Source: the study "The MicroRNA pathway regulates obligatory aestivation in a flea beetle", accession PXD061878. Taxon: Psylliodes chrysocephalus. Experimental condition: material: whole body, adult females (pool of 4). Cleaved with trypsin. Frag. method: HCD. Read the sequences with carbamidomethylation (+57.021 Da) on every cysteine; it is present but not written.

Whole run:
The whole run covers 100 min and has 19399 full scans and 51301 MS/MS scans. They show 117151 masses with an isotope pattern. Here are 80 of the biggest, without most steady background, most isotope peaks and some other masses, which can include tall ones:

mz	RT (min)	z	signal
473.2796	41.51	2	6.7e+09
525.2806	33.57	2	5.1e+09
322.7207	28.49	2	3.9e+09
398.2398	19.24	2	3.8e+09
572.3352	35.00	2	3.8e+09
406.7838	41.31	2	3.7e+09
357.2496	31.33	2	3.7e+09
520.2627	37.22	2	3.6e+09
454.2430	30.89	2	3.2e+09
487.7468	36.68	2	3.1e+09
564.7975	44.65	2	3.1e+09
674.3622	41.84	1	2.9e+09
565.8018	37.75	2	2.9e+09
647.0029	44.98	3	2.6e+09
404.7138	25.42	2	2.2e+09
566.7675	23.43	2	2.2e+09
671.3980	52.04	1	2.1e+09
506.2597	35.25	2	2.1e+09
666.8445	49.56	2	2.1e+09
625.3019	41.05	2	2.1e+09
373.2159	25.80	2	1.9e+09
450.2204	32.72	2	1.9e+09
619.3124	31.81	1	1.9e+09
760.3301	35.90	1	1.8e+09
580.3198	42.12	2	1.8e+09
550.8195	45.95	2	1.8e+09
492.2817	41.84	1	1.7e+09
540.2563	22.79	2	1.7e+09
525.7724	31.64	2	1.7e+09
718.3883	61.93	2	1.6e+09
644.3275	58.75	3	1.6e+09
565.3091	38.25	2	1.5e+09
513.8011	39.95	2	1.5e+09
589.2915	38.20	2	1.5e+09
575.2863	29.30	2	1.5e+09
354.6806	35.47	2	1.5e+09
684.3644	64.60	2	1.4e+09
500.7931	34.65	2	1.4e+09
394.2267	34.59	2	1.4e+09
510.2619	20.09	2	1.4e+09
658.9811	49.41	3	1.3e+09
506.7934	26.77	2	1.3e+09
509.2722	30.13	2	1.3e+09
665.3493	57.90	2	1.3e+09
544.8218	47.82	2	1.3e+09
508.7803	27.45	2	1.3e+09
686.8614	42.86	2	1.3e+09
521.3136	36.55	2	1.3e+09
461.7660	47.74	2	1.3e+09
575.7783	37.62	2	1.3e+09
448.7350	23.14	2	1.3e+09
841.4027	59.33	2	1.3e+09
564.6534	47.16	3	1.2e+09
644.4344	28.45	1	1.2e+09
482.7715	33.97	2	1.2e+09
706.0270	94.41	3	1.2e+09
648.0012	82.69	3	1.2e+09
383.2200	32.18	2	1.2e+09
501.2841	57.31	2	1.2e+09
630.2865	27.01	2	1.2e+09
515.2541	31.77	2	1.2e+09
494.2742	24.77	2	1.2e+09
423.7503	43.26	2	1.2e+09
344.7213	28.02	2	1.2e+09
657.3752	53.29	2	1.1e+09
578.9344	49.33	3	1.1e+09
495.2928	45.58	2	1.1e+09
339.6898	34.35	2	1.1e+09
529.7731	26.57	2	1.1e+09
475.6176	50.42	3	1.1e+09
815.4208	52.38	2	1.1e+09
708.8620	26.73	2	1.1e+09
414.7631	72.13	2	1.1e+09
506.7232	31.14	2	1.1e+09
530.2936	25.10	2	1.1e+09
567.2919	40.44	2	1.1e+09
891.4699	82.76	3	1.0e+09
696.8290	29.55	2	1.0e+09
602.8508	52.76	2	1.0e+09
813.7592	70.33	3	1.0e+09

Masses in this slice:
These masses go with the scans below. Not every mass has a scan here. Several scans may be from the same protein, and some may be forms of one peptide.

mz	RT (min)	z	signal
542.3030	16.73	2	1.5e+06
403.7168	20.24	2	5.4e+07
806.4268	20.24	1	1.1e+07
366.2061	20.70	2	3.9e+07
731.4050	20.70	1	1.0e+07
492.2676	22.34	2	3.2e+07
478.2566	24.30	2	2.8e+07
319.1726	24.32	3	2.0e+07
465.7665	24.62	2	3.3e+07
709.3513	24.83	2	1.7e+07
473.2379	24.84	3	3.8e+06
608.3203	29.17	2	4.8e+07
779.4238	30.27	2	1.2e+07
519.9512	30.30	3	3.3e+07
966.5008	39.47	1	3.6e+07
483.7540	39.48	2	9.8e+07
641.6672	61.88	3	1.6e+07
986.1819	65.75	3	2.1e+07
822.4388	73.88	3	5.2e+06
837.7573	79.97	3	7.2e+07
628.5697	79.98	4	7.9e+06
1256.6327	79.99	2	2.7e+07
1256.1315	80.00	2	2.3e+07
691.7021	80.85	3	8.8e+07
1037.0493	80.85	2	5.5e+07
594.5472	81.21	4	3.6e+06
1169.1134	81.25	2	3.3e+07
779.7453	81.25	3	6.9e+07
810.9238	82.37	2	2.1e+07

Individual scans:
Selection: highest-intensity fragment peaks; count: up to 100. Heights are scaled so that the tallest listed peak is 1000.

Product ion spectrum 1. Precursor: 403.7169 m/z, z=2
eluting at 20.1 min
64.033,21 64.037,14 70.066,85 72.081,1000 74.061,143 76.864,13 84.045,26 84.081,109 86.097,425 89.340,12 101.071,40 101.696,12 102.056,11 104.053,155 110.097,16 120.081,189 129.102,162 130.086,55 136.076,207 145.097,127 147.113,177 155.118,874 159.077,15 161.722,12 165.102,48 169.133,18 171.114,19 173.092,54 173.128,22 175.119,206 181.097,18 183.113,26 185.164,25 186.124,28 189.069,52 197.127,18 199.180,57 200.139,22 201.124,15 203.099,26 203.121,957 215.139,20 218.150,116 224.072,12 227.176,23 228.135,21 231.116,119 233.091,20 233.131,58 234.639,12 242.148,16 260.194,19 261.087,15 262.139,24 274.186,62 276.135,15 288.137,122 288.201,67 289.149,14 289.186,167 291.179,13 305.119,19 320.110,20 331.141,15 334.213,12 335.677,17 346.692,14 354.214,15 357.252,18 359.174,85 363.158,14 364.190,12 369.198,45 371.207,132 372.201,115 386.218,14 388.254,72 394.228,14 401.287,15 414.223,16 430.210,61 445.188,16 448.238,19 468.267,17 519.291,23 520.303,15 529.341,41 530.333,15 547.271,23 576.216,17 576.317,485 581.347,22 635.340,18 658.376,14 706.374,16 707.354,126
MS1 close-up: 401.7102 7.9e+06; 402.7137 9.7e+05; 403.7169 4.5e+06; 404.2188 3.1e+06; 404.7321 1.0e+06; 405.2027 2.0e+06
Proposed peptide: VMGMVAAK, probability 99%
From: Fatty acid synthase (PSYICH_LOCUS15116, A0A9P0DBQ1)
Identified fragments: immonium V (72.081) | a2 (203.121) | y6 (576.317) | y1 (147.113) | y3 (289.186) | y1-H2O (129.102) | immonium M (104.053) | y7 (707.354) | b3 (288.137) | b2 (231.116) | y2 (218.150) | immonium K-NH3 (84.081) | int. GMVA (359.174) | y4 (388.254) | y1-NH3 (130.086) | int. MG (189.069) | y5 (519.291) | y2-H2O (200.139) | int. MGM (320.110) | int. VA (171.114) | int. VAA (242.148) | y2-NH3 (201.124)

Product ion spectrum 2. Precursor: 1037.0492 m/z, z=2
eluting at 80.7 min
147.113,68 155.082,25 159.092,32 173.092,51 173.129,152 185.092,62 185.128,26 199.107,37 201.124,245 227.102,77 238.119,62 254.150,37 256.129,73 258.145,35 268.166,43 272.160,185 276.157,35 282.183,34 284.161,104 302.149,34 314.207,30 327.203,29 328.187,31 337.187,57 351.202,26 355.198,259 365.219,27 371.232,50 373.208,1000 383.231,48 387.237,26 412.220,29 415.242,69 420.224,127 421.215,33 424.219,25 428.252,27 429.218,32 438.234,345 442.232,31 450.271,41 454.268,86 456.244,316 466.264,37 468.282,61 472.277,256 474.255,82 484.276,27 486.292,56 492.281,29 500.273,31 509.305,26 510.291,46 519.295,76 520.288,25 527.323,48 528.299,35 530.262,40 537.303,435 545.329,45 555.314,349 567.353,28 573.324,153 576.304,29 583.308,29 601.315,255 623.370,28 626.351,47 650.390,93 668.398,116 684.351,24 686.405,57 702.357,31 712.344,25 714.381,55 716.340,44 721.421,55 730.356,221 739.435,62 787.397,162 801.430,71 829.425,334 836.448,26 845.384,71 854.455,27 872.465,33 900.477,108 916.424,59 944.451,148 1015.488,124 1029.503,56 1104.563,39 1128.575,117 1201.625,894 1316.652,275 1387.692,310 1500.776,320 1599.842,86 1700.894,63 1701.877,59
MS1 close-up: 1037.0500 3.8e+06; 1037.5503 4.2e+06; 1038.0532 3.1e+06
Proposed peptide: SLATTVLADPGFLWEVPEK, probability 99%
From: Fatty acid synthase (PSYICH_LOCUS15116, A0A9P0DBQ1)
Identified fragments: b4 (373.208) | y10 (1201.625) | b6-H2O (555.314) | y13 (1500.776) | b5-H2O (456.244) | y12 (1387.692) | y11 (1316.652) | b4-H2O (355.198) | y4 (472.277) | y5 (601.315) | b2 (201.124) | int. PGFLWE (730.356) | b3 (272.160) | y6 (787.397) | b6 (573.324) | a2 (173.129) | b7-H2O (668.398) | y7 (900.477) | y14 (1599.842) | y4-H2O (454.268) | b5 (474.255) | int. PE (227.102) | y1 (147.113) | b16 (1700.894) | b8-H2O (739.435) | b7 (686.405) | int. AT (173.092) | a6 (545.329) | y9 (1104.563) | int. PE-CO (199.107) | b3-H2O (254.150) | y2 (276.157) | y2-H2O (258.145) | int. PGF (302.149) | b9 (872.465) | immonium W (159.092) | int. TVL (314.207) | y5-H2O (583.308) | b9-H2O (854.455) | int. LA (185.128) | int. PG (155.082)

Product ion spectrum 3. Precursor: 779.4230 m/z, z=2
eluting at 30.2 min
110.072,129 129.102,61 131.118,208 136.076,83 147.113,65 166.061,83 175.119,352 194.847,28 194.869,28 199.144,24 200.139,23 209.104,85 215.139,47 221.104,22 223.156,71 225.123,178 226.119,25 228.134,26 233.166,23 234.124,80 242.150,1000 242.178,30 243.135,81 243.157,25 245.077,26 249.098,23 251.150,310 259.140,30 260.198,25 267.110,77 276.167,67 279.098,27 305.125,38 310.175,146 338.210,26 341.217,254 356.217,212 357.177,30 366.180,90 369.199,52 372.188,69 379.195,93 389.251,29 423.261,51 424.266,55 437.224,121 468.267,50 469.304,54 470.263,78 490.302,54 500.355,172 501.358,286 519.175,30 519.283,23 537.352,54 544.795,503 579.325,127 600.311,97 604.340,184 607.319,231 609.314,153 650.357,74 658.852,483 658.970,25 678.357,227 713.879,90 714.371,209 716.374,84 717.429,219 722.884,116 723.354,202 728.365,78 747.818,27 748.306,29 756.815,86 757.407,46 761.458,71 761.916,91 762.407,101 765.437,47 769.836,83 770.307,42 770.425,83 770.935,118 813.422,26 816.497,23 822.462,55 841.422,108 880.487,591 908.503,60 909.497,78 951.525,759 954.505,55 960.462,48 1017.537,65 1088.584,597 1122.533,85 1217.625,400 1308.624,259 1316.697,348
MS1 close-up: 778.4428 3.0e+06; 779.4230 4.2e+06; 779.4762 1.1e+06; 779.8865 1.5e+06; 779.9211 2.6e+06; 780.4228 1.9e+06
Proposed peptide: LQVEHAYINTITR, probability 99%
From: Fatty acid synthase (PSYICH_LOCUS15116, A0A9P0DBQ1)
Identified fragments: b2 (242.150) | y8 (951.525) | y9 (1088.584) | y7 (880.487) | y9^2+ (544.795) | y11^2+ (658.852) | y10 (1217.625) | y1 (175.119) | y11 (1316.697) | b3 (341.217) | b5 (607.319) | b6 (678.357) | y6 (717.429) | y12-NH3^2+ (714.371) | y5 (604.340) | b2-NH3 (225.123) | y10^2+ (609.314) | immonium H (110.072) | a5 (579.325) | y12^2+ (722.884) | b7 (841.422) | y10-H2O^2+ (600.311) | y12-H2O^2+ (713.879) | int. VEH (366.180) | int. HA (209.104) | immonium Y (136.076) | b4 (470.263) | int. EH (267.110) | y2 (276.167) | b8 (954.505) | y4 (490.302) | int. TI (215.139) | y2-NH3 (259.140) | int. QVE (357.177) | y3 (389.251) | int. QV (228.134) | a7 (813.422) | int. QV-CO (200.139) | int. EH-H2O (249.098)

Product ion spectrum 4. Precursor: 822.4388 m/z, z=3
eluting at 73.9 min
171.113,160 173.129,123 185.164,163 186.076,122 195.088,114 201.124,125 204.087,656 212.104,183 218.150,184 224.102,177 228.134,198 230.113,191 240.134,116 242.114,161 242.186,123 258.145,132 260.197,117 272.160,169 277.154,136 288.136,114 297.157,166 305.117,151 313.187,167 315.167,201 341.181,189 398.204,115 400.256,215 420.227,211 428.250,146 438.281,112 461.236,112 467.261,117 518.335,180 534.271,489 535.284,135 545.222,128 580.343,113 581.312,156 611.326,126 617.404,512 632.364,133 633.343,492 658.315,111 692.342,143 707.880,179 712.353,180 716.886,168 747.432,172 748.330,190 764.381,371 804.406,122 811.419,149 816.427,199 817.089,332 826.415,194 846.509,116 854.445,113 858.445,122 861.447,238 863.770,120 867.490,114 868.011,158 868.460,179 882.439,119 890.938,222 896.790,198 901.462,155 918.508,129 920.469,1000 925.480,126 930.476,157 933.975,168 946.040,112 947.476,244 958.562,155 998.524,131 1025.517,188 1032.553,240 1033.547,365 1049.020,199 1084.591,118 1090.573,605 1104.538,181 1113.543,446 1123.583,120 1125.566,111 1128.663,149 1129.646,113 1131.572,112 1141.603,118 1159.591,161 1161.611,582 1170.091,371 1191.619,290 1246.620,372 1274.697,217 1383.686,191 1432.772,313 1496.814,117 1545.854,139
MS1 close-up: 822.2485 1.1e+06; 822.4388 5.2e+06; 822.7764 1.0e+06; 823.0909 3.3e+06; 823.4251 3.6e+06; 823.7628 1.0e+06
Proposed peptide: KIYLVTQGEELTGLVGMVNCLK, probability 90%
From: Fatty acid synthase (PSYICH_LOCUS15116, A0A9P0DBQ1)
Identified fragments: y8 (920.469) | y10 (1090.573) | b10 (1161.611) | b5 (617.404) | y5 (633.343) | y4 (534.271) | y6 (764.381) | y9 (1033.547) | b13 (1432.772) | y11 (1191.619) | b11 (1274.697) | y3 (420.227) | b4 (518.335) | b13-H2O^2+ (707.880) | int. LTG (272.160) | b13^2+ (716.886) | b10^2+ (581.312) | b14 (1545.854) | b2 (242.186) | y2 (260.197) | b7 (846.509) | int. VGM (288.136)

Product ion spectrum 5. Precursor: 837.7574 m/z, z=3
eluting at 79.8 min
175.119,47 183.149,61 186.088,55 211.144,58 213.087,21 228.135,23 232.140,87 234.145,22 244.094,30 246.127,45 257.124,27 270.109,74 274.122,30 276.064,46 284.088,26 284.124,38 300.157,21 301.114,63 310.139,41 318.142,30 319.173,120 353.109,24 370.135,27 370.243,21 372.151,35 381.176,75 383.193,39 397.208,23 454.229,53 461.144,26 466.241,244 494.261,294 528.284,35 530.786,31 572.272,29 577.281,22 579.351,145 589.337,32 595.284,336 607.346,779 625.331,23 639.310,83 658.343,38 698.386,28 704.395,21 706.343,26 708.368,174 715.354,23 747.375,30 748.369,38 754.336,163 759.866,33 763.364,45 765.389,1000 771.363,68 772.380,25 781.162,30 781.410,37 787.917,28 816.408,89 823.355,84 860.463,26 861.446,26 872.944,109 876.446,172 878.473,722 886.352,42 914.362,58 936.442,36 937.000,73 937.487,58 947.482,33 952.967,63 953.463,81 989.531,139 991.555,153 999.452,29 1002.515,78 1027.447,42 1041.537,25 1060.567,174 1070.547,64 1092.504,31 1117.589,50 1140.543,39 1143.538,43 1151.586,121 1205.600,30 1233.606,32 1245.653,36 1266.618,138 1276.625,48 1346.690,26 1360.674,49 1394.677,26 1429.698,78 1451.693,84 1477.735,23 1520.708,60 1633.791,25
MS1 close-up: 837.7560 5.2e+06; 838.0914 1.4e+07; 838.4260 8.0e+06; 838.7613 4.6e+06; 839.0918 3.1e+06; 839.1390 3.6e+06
Proposed peptide: LPPDALPGDLAGQDCILGLEFSGR, probability 99%
From: Fatty acid synthase (PSYICH_LOCUS15116, A0A9P0DBQ1)
Identified fragments: y7 (765.389) | b6 (607.346) | y8 (878.473) | y5 (595.284) | b5 (494.261) | y4 (466.241) | b11 (1060.567) | y6 (708.368) | b9 (876.446) | y9 (991.555) | a6 (579.351) | b10 (989.531) | y11 (1266.618) | y10 (1151.586) | y3 (319.173) | y2 (232.140) | y13 (1451.693) | y18^2+ isotope (953.463) | int. PPDA (381.176) | int. PGD (270.109) | int. GQD (301.114) | y18^2+ (952.967) | a2 (183.149) | b15 (1520.708) | b2 (211.144) | int. GQ (186.088) | int. PGDLA (454.229) | b12 (1117.589) | b14 (1360.674) | y1 (175.119) | int. DC (276.064) | int. CI-CO (246.127) | int. PPD (310.139) | int. LPGD (383.193) | int. PDA (284.124) | y7-NH3 (748.369) | b13 (1245.653) | int. AGQD (372.151) | b6-H2O (589.337) | int. CI (274.122) | int. QD (244.094) | y7-H2O (747.375) | int. AGQ (257.124) | int. GQDC (461.144) | y8-H2O (860.463) | y12 (1394.677) | y8-NH3 (861.446) | b16 (1633.791) | int. PDAL (397.208) | int. DAL (300.157) | b7 (704.395) | int. PD (213.087)

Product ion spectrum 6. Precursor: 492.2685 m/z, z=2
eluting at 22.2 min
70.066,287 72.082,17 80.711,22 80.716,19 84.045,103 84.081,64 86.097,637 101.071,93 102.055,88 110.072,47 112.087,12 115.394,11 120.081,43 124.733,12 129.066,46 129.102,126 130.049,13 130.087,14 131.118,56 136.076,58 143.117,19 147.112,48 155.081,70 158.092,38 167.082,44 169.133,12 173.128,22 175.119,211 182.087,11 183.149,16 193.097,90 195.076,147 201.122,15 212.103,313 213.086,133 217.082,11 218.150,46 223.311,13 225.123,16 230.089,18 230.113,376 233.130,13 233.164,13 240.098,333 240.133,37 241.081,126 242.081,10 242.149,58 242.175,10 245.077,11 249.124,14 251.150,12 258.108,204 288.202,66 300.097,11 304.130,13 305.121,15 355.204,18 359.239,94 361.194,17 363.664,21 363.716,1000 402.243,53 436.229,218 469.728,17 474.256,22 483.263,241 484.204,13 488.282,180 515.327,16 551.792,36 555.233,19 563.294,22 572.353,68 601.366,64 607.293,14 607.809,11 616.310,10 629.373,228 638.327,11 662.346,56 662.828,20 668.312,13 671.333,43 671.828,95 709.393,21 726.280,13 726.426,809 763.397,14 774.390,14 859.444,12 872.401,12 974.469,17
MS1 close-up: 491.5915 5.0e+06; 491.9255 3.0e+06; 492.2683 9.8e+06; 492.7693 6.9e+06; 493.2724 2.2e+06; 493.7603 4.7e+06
Proposed peptide: QEPGGLNIR, probability 99%
From: Fatty acid synthase (PSYICH_LOCUS15116, A0A9P0DBQ1)
Identified fragments: y7^2+ (363.716) | y7 (726.426) | immonium L/I (86.097) | a2 (230.113) | b2-H2O (240.098) | int. PGG (212.103) | immonium P (70.066) | precursor-H2O^2+ (483.263) | y6 (629.373) | y1 (175.119) | b2 (258.108) | b2-NH3 (241.081) | immonium E-H2O (84.045) | a1 (101.071) | immonium E (102.055) | int. PG (155.081) | y5 (572.353) | y2 (288.202) | y3 (402.243) | y1-NH3 (158.092) | y7-NH3 (709.393) | y7-NH3^2+ (355.204) | y4 (515.327) | immonium R-NH3 (112.087)

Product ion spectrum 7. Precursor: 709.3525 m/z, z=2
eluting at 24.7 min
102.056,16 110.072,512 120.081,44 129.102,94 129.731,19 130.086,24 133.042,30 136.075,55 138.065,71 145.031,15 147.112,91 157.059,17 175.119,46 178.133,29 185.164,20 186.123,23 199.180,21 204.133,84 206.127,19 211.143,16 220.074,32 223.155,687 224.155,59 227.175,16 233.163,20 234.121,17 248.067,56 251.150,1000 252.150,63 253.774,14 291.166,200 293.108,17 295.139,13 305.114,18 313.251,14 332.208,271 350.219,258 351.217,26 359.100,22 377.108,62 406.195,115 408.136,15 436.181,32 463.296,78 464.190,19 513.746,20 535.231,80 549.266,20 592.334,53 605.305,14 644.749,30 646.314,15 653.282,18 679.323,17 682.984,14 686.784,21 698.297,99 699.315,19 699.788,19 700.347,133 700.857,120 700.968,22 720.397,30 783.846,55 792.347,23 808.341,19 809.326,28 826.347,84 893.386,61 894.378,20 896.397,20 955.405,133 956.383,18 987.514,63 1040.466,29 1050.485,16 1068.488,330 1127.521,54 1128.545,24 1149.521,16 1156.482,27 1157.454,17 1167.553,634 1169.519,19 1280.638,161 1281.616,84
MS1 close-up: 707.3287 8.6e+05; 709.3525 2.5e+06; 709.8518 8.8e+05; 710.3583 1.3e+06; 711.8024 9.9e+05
Proposed peptide: HLVLEQYEDSGK, probability 99%
From: Fatty acid synthase (PSYICH_LOCUS15116, A0A9P0DBQ1)
Identified fragments: b2 (251.150) | a2 (223.155) | y10 (1167.553) | immonium H (110.072) | y9 (1068.488) | b3-H2O (332.208) | b3 (350.219) | y3 (291.166) | y11 (1280.638) | y8 (955.405) | precursor-H2O^2+ (700.347) | y4 (406.195) | y6 (698.297) | y1-H2O (129.102) | y1 (147.112) | y7 (826.347) | y2 (204.133) | y5 (535.231) | b4 (463.296) | immonium Y (136.075) | b9 (1127.521) | b5 (592.334) | b6 (720.397) | y7-NH3 (809.326) | y1-NH3 (130.086) | y2-H2O (186.123) | y7-H2O (808.341) | y10-H2O (1149.521) | immonium E (102.056) | y9-H2O (1050.485) | int. YED (408.136)

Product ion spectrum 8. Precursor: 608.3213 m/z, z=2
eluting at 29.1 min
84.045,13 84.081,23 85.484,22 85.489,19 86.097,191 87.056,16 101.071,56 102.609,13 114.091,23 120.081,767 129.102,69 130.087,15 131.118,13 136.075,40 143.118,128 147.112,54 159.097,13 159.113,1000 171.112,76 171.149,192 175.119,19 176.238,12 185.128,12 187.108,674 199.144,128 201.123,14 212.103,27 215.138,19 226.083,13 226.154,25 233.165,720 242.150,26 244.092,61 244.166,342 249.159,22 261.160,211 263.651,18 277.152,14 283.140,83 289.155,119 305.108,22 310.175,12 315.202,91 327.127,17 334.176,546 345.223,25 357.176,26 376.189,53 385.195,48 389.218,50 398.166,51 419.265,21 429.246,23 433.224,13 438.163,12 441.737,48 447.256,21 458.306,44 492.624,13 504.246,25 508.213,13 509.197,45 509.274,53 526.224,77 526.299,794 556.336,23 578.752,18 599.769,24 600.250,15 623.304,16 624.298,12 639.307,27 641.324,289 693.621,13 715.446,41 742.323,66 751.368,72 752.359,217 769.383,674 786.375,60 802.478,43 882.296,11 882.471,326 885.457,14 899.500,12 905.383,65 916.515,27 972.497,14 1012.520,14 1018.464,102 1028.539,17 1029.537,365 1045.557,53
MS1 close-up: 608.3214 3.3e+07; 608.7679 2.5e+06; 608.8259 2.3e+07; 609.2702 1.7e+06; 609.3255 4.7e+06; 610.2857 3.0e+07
Proposed peptide: SVFIQDPNAPK, probability 99%
From: Fatty acid synthase (PSYICH_LOCUS15116, A0A9P0DBQ1)
Identified fragments: a2 (159.113) | y5 (526.299) | immonium F (120.081) | int. FI-CO (233.165) | b2 (187.108) | y7 (769.383) | b3 (334.176) | y9 (1029.537) | y2 (244.166) | y8 (882.471) | y6 (641.324) | y7-NH3 (752.359) | int. FI (261.160) | immonium L/I (86.097) | y3 (315.202) | int. PNA (283.140) | y7-H2O (751.368) | y1-H2O (129.102) | int. QD (244.092) | immonium Q (101.071) | y1 (147.112) | y7-H2O^2+ (376.189) | y5-NH3 (509.274) | int. DPNA (398.166) | int. FIQ (389.218) | y7^2+ (385.195) | y8^2+ (441.737) | int. PN (212.103) | int. IQD (357.176) | int. IQ (242.150) | int. FIQD (504.246) | y2-H2O (226.154) | immonium K-NH3 (84.081) | y4 (429.246) | b4 (447.256) | a4 (419.265) | y5^2+ (263.651) | int. DPN (327.127) | immonium N (87.056) | y1-NH3 (130.087) | y9-NH3 (1012.520) | immonium Q-NH3 (84.045) | y8-NH3^2+ (433.224) | y6-NH3 (624.298)

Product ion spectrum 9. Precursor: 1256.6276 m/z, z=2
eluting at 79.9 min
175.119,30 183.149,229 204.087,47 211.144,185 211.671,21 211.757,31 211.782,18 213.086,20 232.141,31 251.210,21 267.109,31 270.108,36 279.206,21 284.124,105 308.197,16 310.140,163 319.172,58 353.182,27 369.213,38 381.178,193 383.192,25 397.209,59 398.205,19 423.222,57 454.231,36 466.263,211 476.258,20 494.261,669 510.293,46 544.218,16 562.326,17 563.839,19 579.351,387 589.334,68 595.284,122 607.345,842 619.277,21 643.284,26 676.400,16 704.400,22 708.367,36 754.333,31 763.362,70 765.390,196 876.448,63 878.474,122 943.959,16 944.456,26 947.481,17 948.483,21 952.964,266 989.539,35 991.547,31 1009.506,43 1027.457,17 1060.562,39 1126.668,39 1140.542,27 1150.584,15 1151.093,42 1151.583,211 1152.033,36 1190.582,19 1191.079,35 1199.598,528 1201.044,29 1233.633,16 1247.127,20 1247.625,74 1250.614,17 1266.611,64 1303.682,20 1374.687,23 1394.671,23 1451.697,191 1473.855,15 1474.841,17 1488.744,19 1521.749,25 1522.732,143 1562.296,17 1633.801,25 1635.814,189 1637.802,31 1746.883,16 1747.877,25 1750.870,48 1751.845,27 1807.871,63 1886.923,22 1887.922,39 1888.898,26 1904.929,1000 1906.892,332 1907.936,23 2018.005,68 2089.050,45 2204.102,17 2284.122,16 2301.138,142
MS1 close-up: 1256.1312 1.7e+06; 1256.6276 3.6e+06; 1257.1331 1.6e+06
Proposed peptide: LPPDALPGDLAGQDCILGLEFSGR via the M+1 peak, probability 99%
From: Fatty acid synthase (PSYICH_LOCUS15116, A0A9P0DBQ1)
Identified fragments: y18 (1904.929) | b6 (607.345) | b5 (494.261) | y23^2+ (1199.598) | a6 (579.351) | y18^2+ (952.964) | a2 (183.149) | a5 (466.263) | y10 (1151.583) | y7 (765.390) | int. PPDA (381.178) | y13 (1451.697) | y15 (1635.814) | b2 (211.144) | int. PPD (310.140) | y14 (1522.732) | y22 (2301.138) | y5 (595.284) | y8 (878.474) | int. PDA (284.124) | precursor-NH3^2+ (1247.625) | y19 (2018.005) | b6-H2O (589.334) | y11 (1266.611) | b9 (876.448) | y17 (1807.871) | int. PDAL (397.209) | y3 (319.172) | b4 (423.222) | y20 (2089.050) | y19^2+ (1009.506) | y18-H2O isotope (1887.922) | b11 (1060.562) | y6 (708.367) | int. PGDLA (454.231) | int. PGD (270.108) | y23-NH3^2+ (1191.079) | b10 (989.539) | y2 (232.141) | y9 (991.547) | y1 (175.119) | y18-NH3^2+ (944.456) | b17 isotope (1747.877) | int. LPGD (383.192) | b16 (1633.801) | y12 (1394.671) | b7 (704.400) | y18-H2O (1886.923) | int. PD (213.086) | b5-H2O (476.258) | precursor-H2O^2+ (1247.127) | y23-H2O^2+ (1190.582) | a7 (676.400) | y18-H2O^2+ (943.959) | y22-NH3 (2284.122) | b3 (308.197) | b17 (1746.883)

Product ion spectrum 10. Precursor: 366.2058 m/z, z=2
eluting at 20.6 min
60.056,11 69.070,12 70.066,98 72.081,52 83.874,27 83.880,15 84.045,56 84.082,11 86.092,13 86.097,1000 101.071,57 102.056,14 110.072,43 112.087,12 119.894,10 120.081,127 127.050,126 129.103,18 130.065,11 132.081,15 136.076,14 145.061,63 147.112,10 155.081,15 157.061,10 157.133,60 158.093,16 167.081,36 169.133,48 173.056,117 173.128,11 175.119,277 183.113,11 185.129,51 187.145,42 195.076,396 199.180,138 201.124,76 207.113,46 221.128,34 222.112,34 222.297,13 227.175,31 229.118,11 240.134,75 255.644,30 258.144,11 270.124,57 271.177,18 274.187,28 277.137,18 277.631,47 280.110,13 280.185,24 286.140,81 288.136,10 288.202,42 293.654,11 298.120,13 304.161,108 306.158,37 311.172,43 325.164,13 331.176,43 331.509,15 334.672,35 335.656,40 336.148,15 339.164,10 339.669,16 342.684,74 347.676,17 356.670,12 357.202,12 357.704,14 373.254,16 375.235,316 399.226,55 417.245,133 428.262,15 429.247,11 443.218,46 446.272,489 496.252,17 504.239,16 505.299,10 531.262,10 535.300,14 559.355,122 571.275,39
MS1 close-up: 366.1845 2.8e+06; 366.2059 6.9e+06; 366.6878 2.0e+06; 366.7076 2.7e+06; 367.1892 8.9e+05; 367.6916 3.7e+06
Proposed peptide: GDLASLR, probability 98%
From: Fatty acid synthase (PSYICH_LOCUS15116, A0A9P0DBQ1)
Identified fragments: immonium L/I (86.097) | y4 (446.272) | y3 (375.235) | y1 (175.119) | y5 (559.355) | b2 (173.056) | b3 (286.140) | int. SL (201.124) | a2 (145.061) | int. LA-CO (157.133) | int. LA (185.129) | y2 (288.202) | y5^2+ (280.185) | y2-NH3 (271.177) | y1-NH3 (158.093) | y4-H2O (428.262) | immonium R-NH3 (112.087) | precursor-H2O^2+ (357.202) | y4-NH3 (429.247) | int. DL (229.118) | int. SL-CO (173.128) | int. SL-H2O (183.113) | a3 (258.144) | b4-H2O (339.164)

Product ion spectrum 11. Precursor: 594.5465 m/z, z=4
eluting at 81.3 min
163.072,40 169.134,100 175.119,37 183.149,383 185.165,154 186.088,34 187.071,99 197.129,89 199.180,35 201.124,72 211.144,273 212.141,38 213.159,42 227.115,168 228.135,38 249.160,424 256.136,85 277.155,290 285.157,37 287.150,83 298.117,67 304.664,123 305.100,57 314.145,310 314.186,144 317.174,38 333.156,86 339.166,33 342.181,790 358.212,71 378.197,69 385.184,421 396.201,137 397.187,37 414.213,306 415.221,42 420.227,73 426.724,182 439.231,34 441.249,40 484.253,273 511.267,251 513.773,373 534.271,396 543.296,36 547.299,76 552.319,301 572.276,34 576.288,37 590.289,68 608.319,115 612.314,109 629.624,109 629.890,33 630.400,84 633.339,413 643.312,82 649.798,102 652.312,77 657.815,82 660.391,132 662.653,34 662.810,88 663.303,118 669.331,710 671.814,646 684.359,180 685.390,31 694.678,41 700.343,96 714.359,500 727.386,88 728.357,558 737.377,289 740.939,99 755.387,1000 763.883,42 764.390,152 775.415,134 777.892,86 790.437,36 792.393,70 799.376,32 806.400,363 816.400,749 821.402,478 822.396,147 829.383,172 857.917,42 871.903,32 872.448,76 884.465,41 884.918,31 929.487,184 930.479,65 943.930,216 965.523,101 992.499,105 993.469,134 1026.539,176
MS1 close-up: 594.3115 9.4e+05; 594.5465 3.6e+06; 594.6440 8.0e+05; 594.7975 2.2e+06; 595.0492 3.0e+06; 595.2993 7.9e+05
Proposed peptide: IYLVTQGEELTGLVGMVNCLK + a calcium ion in place of two protons (+37.947 Da) (site open), probability 40%
From: Fatty acid synthase (PSYICH_LOCUS15116, A0A9P0DBQ1), if the peptide is right
Identified fragments: y7 (821.402) | a2 (249.160) | y5 (633.339) | y4 (534.271) | b2 (277.155) | y17^2+ (943.930) | y15^2+ (829.383) | y18^2+ (993.469) | y3 (420.227) | precursor^3+ (792.393) | precursor-NH3^4+ (590.289) | y5^2+ (317.174)

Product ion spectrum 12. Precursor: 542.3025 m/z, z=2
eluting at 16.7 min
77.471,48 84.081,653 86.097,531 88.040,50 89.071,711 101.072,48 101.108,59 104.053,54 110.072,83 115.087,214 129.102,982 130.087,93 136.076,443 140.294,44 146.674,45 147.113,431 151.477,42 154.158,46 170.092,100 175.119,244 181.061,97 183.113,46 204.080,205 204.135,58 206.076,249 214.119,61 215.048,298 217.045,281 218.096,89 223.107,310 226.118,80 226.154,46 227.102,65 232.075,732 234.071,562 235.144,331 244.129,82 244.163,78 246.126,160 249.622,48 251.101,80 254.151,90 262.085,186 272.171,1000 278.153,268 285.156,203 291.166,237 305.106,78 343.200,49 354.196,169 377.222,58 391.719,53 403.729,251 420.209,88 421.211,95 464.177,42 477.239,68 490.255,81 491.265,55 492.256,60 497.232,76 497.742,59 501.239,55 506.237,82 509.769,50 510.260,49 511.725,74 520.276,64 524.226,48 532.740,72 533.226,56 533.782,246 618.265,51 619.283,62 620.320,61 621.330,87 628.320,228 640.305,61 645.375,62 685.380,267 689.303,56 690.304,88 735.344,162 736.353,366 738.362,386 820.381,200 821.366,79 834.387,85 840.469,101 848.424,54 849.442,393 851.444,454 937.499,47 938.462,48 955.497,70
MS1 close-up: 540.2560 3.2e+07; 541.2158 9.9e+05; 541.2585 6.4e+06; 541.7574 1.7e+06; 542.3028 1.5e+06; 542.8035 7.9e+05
Proposed peptide: KDLVHNVMK, probability 99%
From: Fatty acid synthase (PSYICH_LOCUS15116, A0A9P0DBQ1)
Identified fragments: y1-H2O (129.102) | immonium K-NH3 (84.081) | immonium L/I (86.097) | y1 (147.113) | y2 (278.153) | b7^2+ (403.729) | y5 (628.320) | b6^2+ (354.196) | y7 (840.469) | y1-NH3 (130.087) | immonium H (110.072) | b2 (244.129) | b2-H2O (226.118) | y8 (955.497) | b2-NH3 (227.102) | a1 (101.108) | y3 (377.222) | y4 (491.265) | immonium M (104.053) | immonium D (88.040) | b8 (937.499)

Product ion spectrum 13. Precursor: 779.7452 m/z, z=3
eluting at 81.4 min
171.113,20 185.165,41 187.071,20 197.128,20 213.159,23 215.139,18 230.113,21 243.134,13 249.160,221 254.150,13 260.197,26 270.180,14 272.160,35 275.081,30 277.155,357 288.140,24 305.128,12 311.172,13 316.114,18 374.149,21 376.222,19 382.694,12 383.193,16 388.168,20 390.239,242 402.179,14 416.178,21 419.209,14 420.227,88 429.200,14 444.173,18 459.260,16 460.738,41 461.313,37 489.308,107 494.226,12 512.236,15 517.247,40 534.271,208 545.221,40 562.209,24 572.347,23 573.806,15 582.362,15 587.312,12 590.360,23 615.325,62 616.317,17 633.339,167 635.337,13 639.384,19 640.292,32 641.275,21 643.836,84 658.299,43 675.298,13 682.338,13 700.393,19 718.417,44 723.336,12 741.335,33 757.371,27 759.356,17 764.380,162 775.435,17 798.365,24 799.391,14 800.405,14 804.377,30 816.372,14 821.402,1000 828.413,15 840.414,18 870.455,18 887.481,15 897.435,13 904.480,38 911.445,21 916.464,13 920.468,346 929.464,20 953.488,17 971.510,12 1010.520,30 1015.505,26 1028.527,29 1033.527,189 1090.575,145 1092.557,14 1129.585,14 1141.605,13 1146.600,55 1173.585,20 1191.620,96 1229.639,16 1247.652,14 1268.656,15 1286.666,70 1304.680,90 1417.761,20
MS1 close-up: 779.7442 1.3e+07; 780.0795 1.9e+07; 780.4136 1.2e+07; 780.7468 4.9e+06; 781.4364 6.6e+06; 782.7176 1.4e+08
Compared with scan 4, the neutral mass is about 128.08 Da lighter. Recurring here: that scan's y2, y3, y4, y5, y6, y8, y10 and y11. Shifted by that mass: that scan's b7 to 718.417 (b6 here), b10 to 1033.527 (b9 here), b11 to 1146.600 (b10 here), b13 to 1304.680 (b12 here), b14 to 1417.761 (b13 here).
Proposed peptide: IYLVTQGEELTGLVGMVNCLK, probability 99%
From: Fatty acid synthase (PSYICH_LOCUS15116, A0A9P0DBQ1)
Identified fragments: y7 (821.402) | b2 (277.155) | y8 (920.468) | b3 (390.239) | a2 (249.160) | y4 (534.271) | b9 (1033.527) | y5 (633.339) | y6 (764.380) | y10 (1090.575) | b4 (489.308) | y11 (1191.620) | b12 (1304.680) | y3 (420.227) | b12-H2O (1286.666) | b10 (1146.600) | b6 (718.417) | int. LV-CO (185.165) | y8^2+ (460.738) | y4-NH3 (517.247) | b8 (904.480) | a4 (461.313) | int. LTG (272.160) | y7-NH3 (804.377) | int. NC (275.081) | y2 (260.197) | b9-H2O (1015.505) | int. VGM (288.140) | int. LV (213.159) | b5-H2O (572.347) | b5 (590.360) | int. VNC (374.149) | int. TQGE (416.178) | int. TQ (230.113) | int. NCL (388.168) | b13 (1417.761) | int. LT-H2O (197.128) | int. GE (187.071) | int. GL (171.113) | int. YLV (376.222) | int. GEE (316.114) | int. LT (215.139) | int. QGEE (444.173) | y5-NH3 (616.317) | b7 (775.435) | b11-H2O (1229.639) | int. GEEL (429.200) | int. GLV (270.180) | int. GMVN (402.179) | b10-NH3 (1129.585) | b11 (1247.652) | int. EL (243.134) | int. LTG-H2O (254.150) | y11-H2O^2+ (587.312) | y6^2+ (382.694)

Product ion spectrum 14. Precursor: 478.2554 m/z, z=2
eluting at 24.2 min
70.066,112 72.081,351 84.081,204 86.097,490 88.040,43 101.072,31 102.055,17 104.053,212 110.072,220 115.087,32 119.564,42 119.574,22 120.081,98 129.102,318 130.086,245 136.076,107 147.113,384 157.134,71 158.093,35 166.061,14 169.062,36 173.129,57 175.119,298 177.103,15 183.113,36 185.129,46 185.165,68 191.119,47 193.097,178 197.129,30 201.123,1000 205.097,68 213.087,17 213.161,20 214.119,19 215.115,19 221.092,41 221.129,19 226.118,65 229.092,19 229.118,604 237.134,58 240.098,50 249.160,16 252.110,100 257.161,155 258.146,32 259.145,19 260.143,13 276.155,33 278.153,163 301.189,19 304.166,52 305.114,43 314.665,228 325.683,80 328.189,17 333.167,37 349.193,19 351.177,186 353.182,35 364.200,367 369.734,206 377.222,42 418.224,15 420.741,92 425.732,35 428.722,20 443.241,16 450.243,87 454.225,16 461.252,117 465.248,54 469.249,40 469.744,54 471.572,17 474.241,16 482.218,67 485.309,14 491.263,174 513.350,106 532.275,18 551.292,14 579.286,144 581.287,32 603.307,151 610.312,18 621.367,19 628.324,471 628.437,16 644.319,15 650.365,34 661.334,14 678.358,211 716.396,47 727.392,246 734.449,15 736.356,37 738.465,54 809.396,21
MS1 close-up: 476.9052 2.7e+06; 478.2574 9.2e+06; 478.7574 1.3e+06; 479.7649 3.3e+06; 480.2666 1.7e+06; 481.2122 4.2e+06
Relative to scan 12, this peptide measures about 128.09 Da lighter. Shared peaks include scan 12's y1, y2, y3, y4 and y5. Shifted by that mass: that scan's b8 to 809.396 (b7 here).
Proposed peptide: DLVHNVMK, probability 99%
From: Fatty acid synthase (PSYICH_LOCUS15116, A0A9P0DBQ1)
Identified fragments: a2 (201.123) | b2 (229.118) | immonium L/I (86.097) | y5 (628.324) | y1 (147.113) | y6^2+ (364.200) | immonium V (72.081) | y1-H2O (129.102) | y6 (727.392) | y1-NH3 (130.086) | y5^2+ (314.665) | immonium H (110.072) | immonium M (104.053) | b6 (678.358) | immonium K-NH3 (84.081) | int. VHN (351.177) | y4 (491.263) | y2 (278.153) | b5 (579.286) | int. HN (252.110) | y7^2+ (420.741) | int. VHNV (450.243) | int. LV-CO (185.165) | int. HNVM (482.218) | int. VH (237.134) | precursor-NH3^2+ (469.744) | b4 (465.248) | a1 (88.040) | y3 (377.222) | precursor-H2O^2+ (469.249) | a6 (650.365) | b7 (809.396) | int. LV (213.161) | int. NV (214.119) | b3 (328.189) | y4-NH3 (474.241) | a5 (551.292) | b6-NH3 (661.334) | y2-H2O (260.143)

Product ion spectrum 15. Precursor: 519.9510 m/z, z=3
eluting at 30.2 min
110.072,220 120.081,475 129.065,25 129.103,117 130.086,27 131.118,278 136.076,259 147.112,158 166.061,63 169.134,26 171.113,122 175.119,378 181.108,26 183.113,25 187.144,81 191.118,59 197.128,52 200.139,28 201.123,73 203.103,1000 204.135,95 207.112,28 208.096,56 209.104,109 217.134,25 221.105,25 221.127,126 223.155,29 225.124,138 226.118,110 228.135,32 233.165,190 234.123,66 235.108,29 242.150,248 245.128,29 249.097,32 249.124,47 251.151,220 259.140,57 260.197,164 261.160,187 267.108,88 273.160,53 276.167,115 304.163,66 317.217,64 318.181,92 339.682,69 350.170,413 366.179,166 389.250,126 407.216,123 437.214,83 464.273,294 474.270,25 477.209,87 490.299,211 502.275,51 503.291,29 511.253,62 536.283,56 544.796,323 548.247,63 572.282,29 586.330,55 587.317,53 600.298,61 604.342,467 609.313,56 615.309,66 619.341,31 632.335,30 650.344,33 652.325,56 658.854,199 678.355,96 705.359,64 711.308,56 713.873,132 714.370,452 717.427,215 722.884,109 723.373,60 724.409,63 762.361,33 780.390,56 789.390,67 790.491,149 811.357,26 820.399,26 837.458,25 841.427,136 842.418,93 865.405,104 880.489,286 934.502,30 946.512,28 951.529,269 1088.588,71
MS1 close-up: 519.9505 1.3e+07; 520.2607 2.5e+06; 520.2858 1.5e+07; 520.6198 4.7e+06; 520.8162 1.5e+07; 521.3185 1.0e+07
The same neutral mass as scan 3, at another charge and at about the same time. Shared peaks include scan 3's y6, y7, y8, y9, y9^2+, y10^2+, y11^2+ and y12^2+.
Proposed peptide: LQVEHAYINTITR, probability 99%
From: Fatty acid synthase (PSYICH_LOCUS15116, A0A9P0DBQ1)
Identified fragments: y5 (604.342) | y12-NH3^2+ (714.370) | y1 (175.119) | y9^2+ (544.796) | y7 (880.489) | y8 (951.529) | immonium Y (136.076) | b2 (242.150) | immonium H (110.072) | y6 (717.427) | y4 (490.299) | y11^2+ (658.854) | int. VEH (366.179) | b2-NH3 (225.124) | b7 (841.427) | y12-H2O^2+ (713.873) | y3 (389.250) | y2 (276.167) | int. HA (209.104) | y12^2+ (722.884) | b6 (678.355) | int. EH (267.108) | int. VEHA (437.214) | y9 (1088.588) | b6^2+ (339.682) | b5^2+ (304.163) | y2-NH3 (259.140) | y10^2+ (609.313) | y9-NH3^2+ (536.283) | y5-H2O (586.330) | y5-NH3 (587.317) | y11-NH3^2+ (650.344) | int. EH-H2O (249.097) | int. QV (228.135) | y8-NH3 (934.502) | int. AY (235.108) | int. AY-CO (207.112) | int. QV-CO (200.139) | int. HA-CO (181.108)

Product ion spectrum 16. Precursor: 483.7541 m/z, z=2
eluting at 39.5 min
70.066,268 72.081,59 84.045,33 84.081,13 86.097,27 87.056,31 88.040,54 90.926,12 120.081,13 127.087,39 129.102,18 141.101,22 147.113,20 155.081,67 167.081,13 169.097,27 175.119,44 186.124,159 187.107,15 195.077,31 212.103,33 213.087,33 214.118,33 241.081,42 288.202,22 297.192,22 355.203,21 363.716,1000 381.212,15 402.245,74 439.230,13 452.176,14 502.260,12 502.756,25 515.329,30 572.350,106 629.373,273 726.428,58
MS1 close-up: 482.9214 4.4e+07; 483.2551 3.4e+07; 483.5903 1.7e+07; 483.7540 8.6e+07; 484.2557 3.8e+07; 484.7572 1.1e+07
Compared with scan 6, this peptide measures about 17.03 Da lighter. Shared peaks include that scan's y1, y2, y3, y4, y5, y6, y7 and y7^2+. Shifted by that mass: that scan's b2 to 241.081.
Proposed peptide: [-17.0265]-QEPGGLNIR, probability 99%
From: Fatty acid synthase (PSYICH_LOCUS15116, A0A9P0DBQ1)
Identified fragments: y7^2+ (363.716) | y6 (629.373) | immonium P (70.066) | y5 (572.350) | y3 (402.245) | int. PG (155.081) | y7 (726.428) | y1 (175.119) | b2 (241.081) | int. PG-CO (127.087) | a2 (213.087) | int. PGG (212.103) | a1 (84.045) | immonium N (87.056) | y4 (515.329) | immonium L/I (86.097) | y2 (288.202) | y7-NH3^2+ (355.203) | b5 (452.176) | int. PGGLN (439.230)

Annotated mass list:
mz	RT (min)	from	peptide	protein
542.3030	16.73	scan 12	KDLVHNVMK	Fatty acid synthase (A0A9P0DBQ1)
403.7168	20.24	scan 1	VMGMVAAK	Fatty acid synthase (A0A9P0DBQ1)
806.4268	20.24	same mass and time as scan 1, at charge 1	VMGMVAAK	Fatty acid synthase (A0A9P0DBQ1)
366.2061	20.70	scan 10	GDLASLR	Fatty acid synthase (A0A9P0DBQ1)
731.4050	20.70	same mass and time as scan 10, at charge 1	GDLASLR	Fatty acid synthase (A0A9P0DBQ1)
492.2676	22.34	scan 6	QEPGGLNIR	Fatty acid synthase (A0A9P0DBQ1)
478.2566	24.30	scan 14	DLVHNVMK	Fatty acid synthase (A0A9P0DBQ1)
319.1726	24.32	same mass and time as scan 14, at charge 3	DLVHNVMK	Fatty acid synthase (A0A9P0DBQ1)
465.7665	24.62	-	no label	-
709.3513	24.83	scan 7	HLVLEQYEDSGK	Fatty acid synthase (A0A9P0DBQ1)
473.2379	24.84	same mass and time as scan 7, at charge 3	HLVLEQYEDSGK	Fatty acid synthase (A0A9P0DBQ1)
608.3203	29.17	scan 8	SVFIQDPNAPK	Fatty acid synthase (A0A9P0DBQ1)
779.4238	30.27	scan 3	LQVEHAYINTITR	Fatty acid synthase (A0A9P0DBQ1)
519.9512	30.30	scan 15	LQVEHAYINTITR	Fatty acid synthase (A0A9P0DBQ1)
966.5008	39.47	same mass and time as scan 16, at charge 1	[-17.0265]-QEPGGLNIR	Fatty acid synthase (A0A9P0DBQ1)
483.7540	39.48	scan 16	[-17.0265]-QEPGGLNIR	Fatty acid synthase (A0A9P0DBQ1)
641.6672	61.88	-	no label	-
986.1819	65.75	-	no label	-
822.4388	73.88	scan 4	KIYLVTQGEELTGLVGMVNCLK	Fatty acid synthase (A0A9P0DBQ1)
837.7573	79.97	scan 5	LPPDALPGDLAGQDCILGLEFSGR	Fatty acid synthase (A0A9P0DBQ1)
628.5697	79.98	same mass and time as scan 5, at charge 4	LPPDALPGDLAGQDCILGLEFSGR	Fatty acid synthase (A0A9P0DBQ1)
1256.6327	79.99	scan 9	LPPDALPGDLAGQDCILGLEFSGR via the M+1 peak	Fatty acid synthase (A0A9P0DBQ1)
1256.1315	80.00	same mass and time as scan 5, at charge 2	LPPDALPGDLAGQDCILGLEFSGR	Fatty acid synthase (A0A9P0DBQ1)
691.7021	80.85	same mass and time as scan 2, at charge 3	SLATTVLADPGFLWEVPEK	Fatty acid synthase (A0A9P0DBQ1)
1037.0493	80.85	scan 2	SLATTVLADPGFLWEVPEK	Fatty acid synthase (A0A9P0DBQ1)
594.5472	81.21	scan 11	IYLVTQGEELTGLVGMVNCLK with a calcium ion in place of two protons (+37.947 Da) (unlocalised) (only a guess)	Fatty acid synthase (A0A9P0DBQ1), if the peptide is right
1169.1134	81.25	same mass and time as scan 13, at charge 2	IYLVTQGEELTGLVGMVNCLK	Fatty acid synthase (A0A9P0DBQ1)
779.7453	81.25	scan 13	IYLVTQGEELTGLVGMVNCLK	Fatty acid synthase (A0A9P0DBQ1)
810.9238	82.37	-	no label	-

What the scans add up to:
- Scans 1, 2, 3, 4, 5, 6, 7, 8, 9, 10, 12, 13, 14, 15 and 16: 12 peptides of Fatty acid synthase (PSYICH_LOCUS15116, A0A9P0DBQ1). These scans cover residues 1335-1376, 1388-1396, 1405-1436, 1474-1497 and 1504-1530 of its 2380 residues. Scan 11 may belong here too.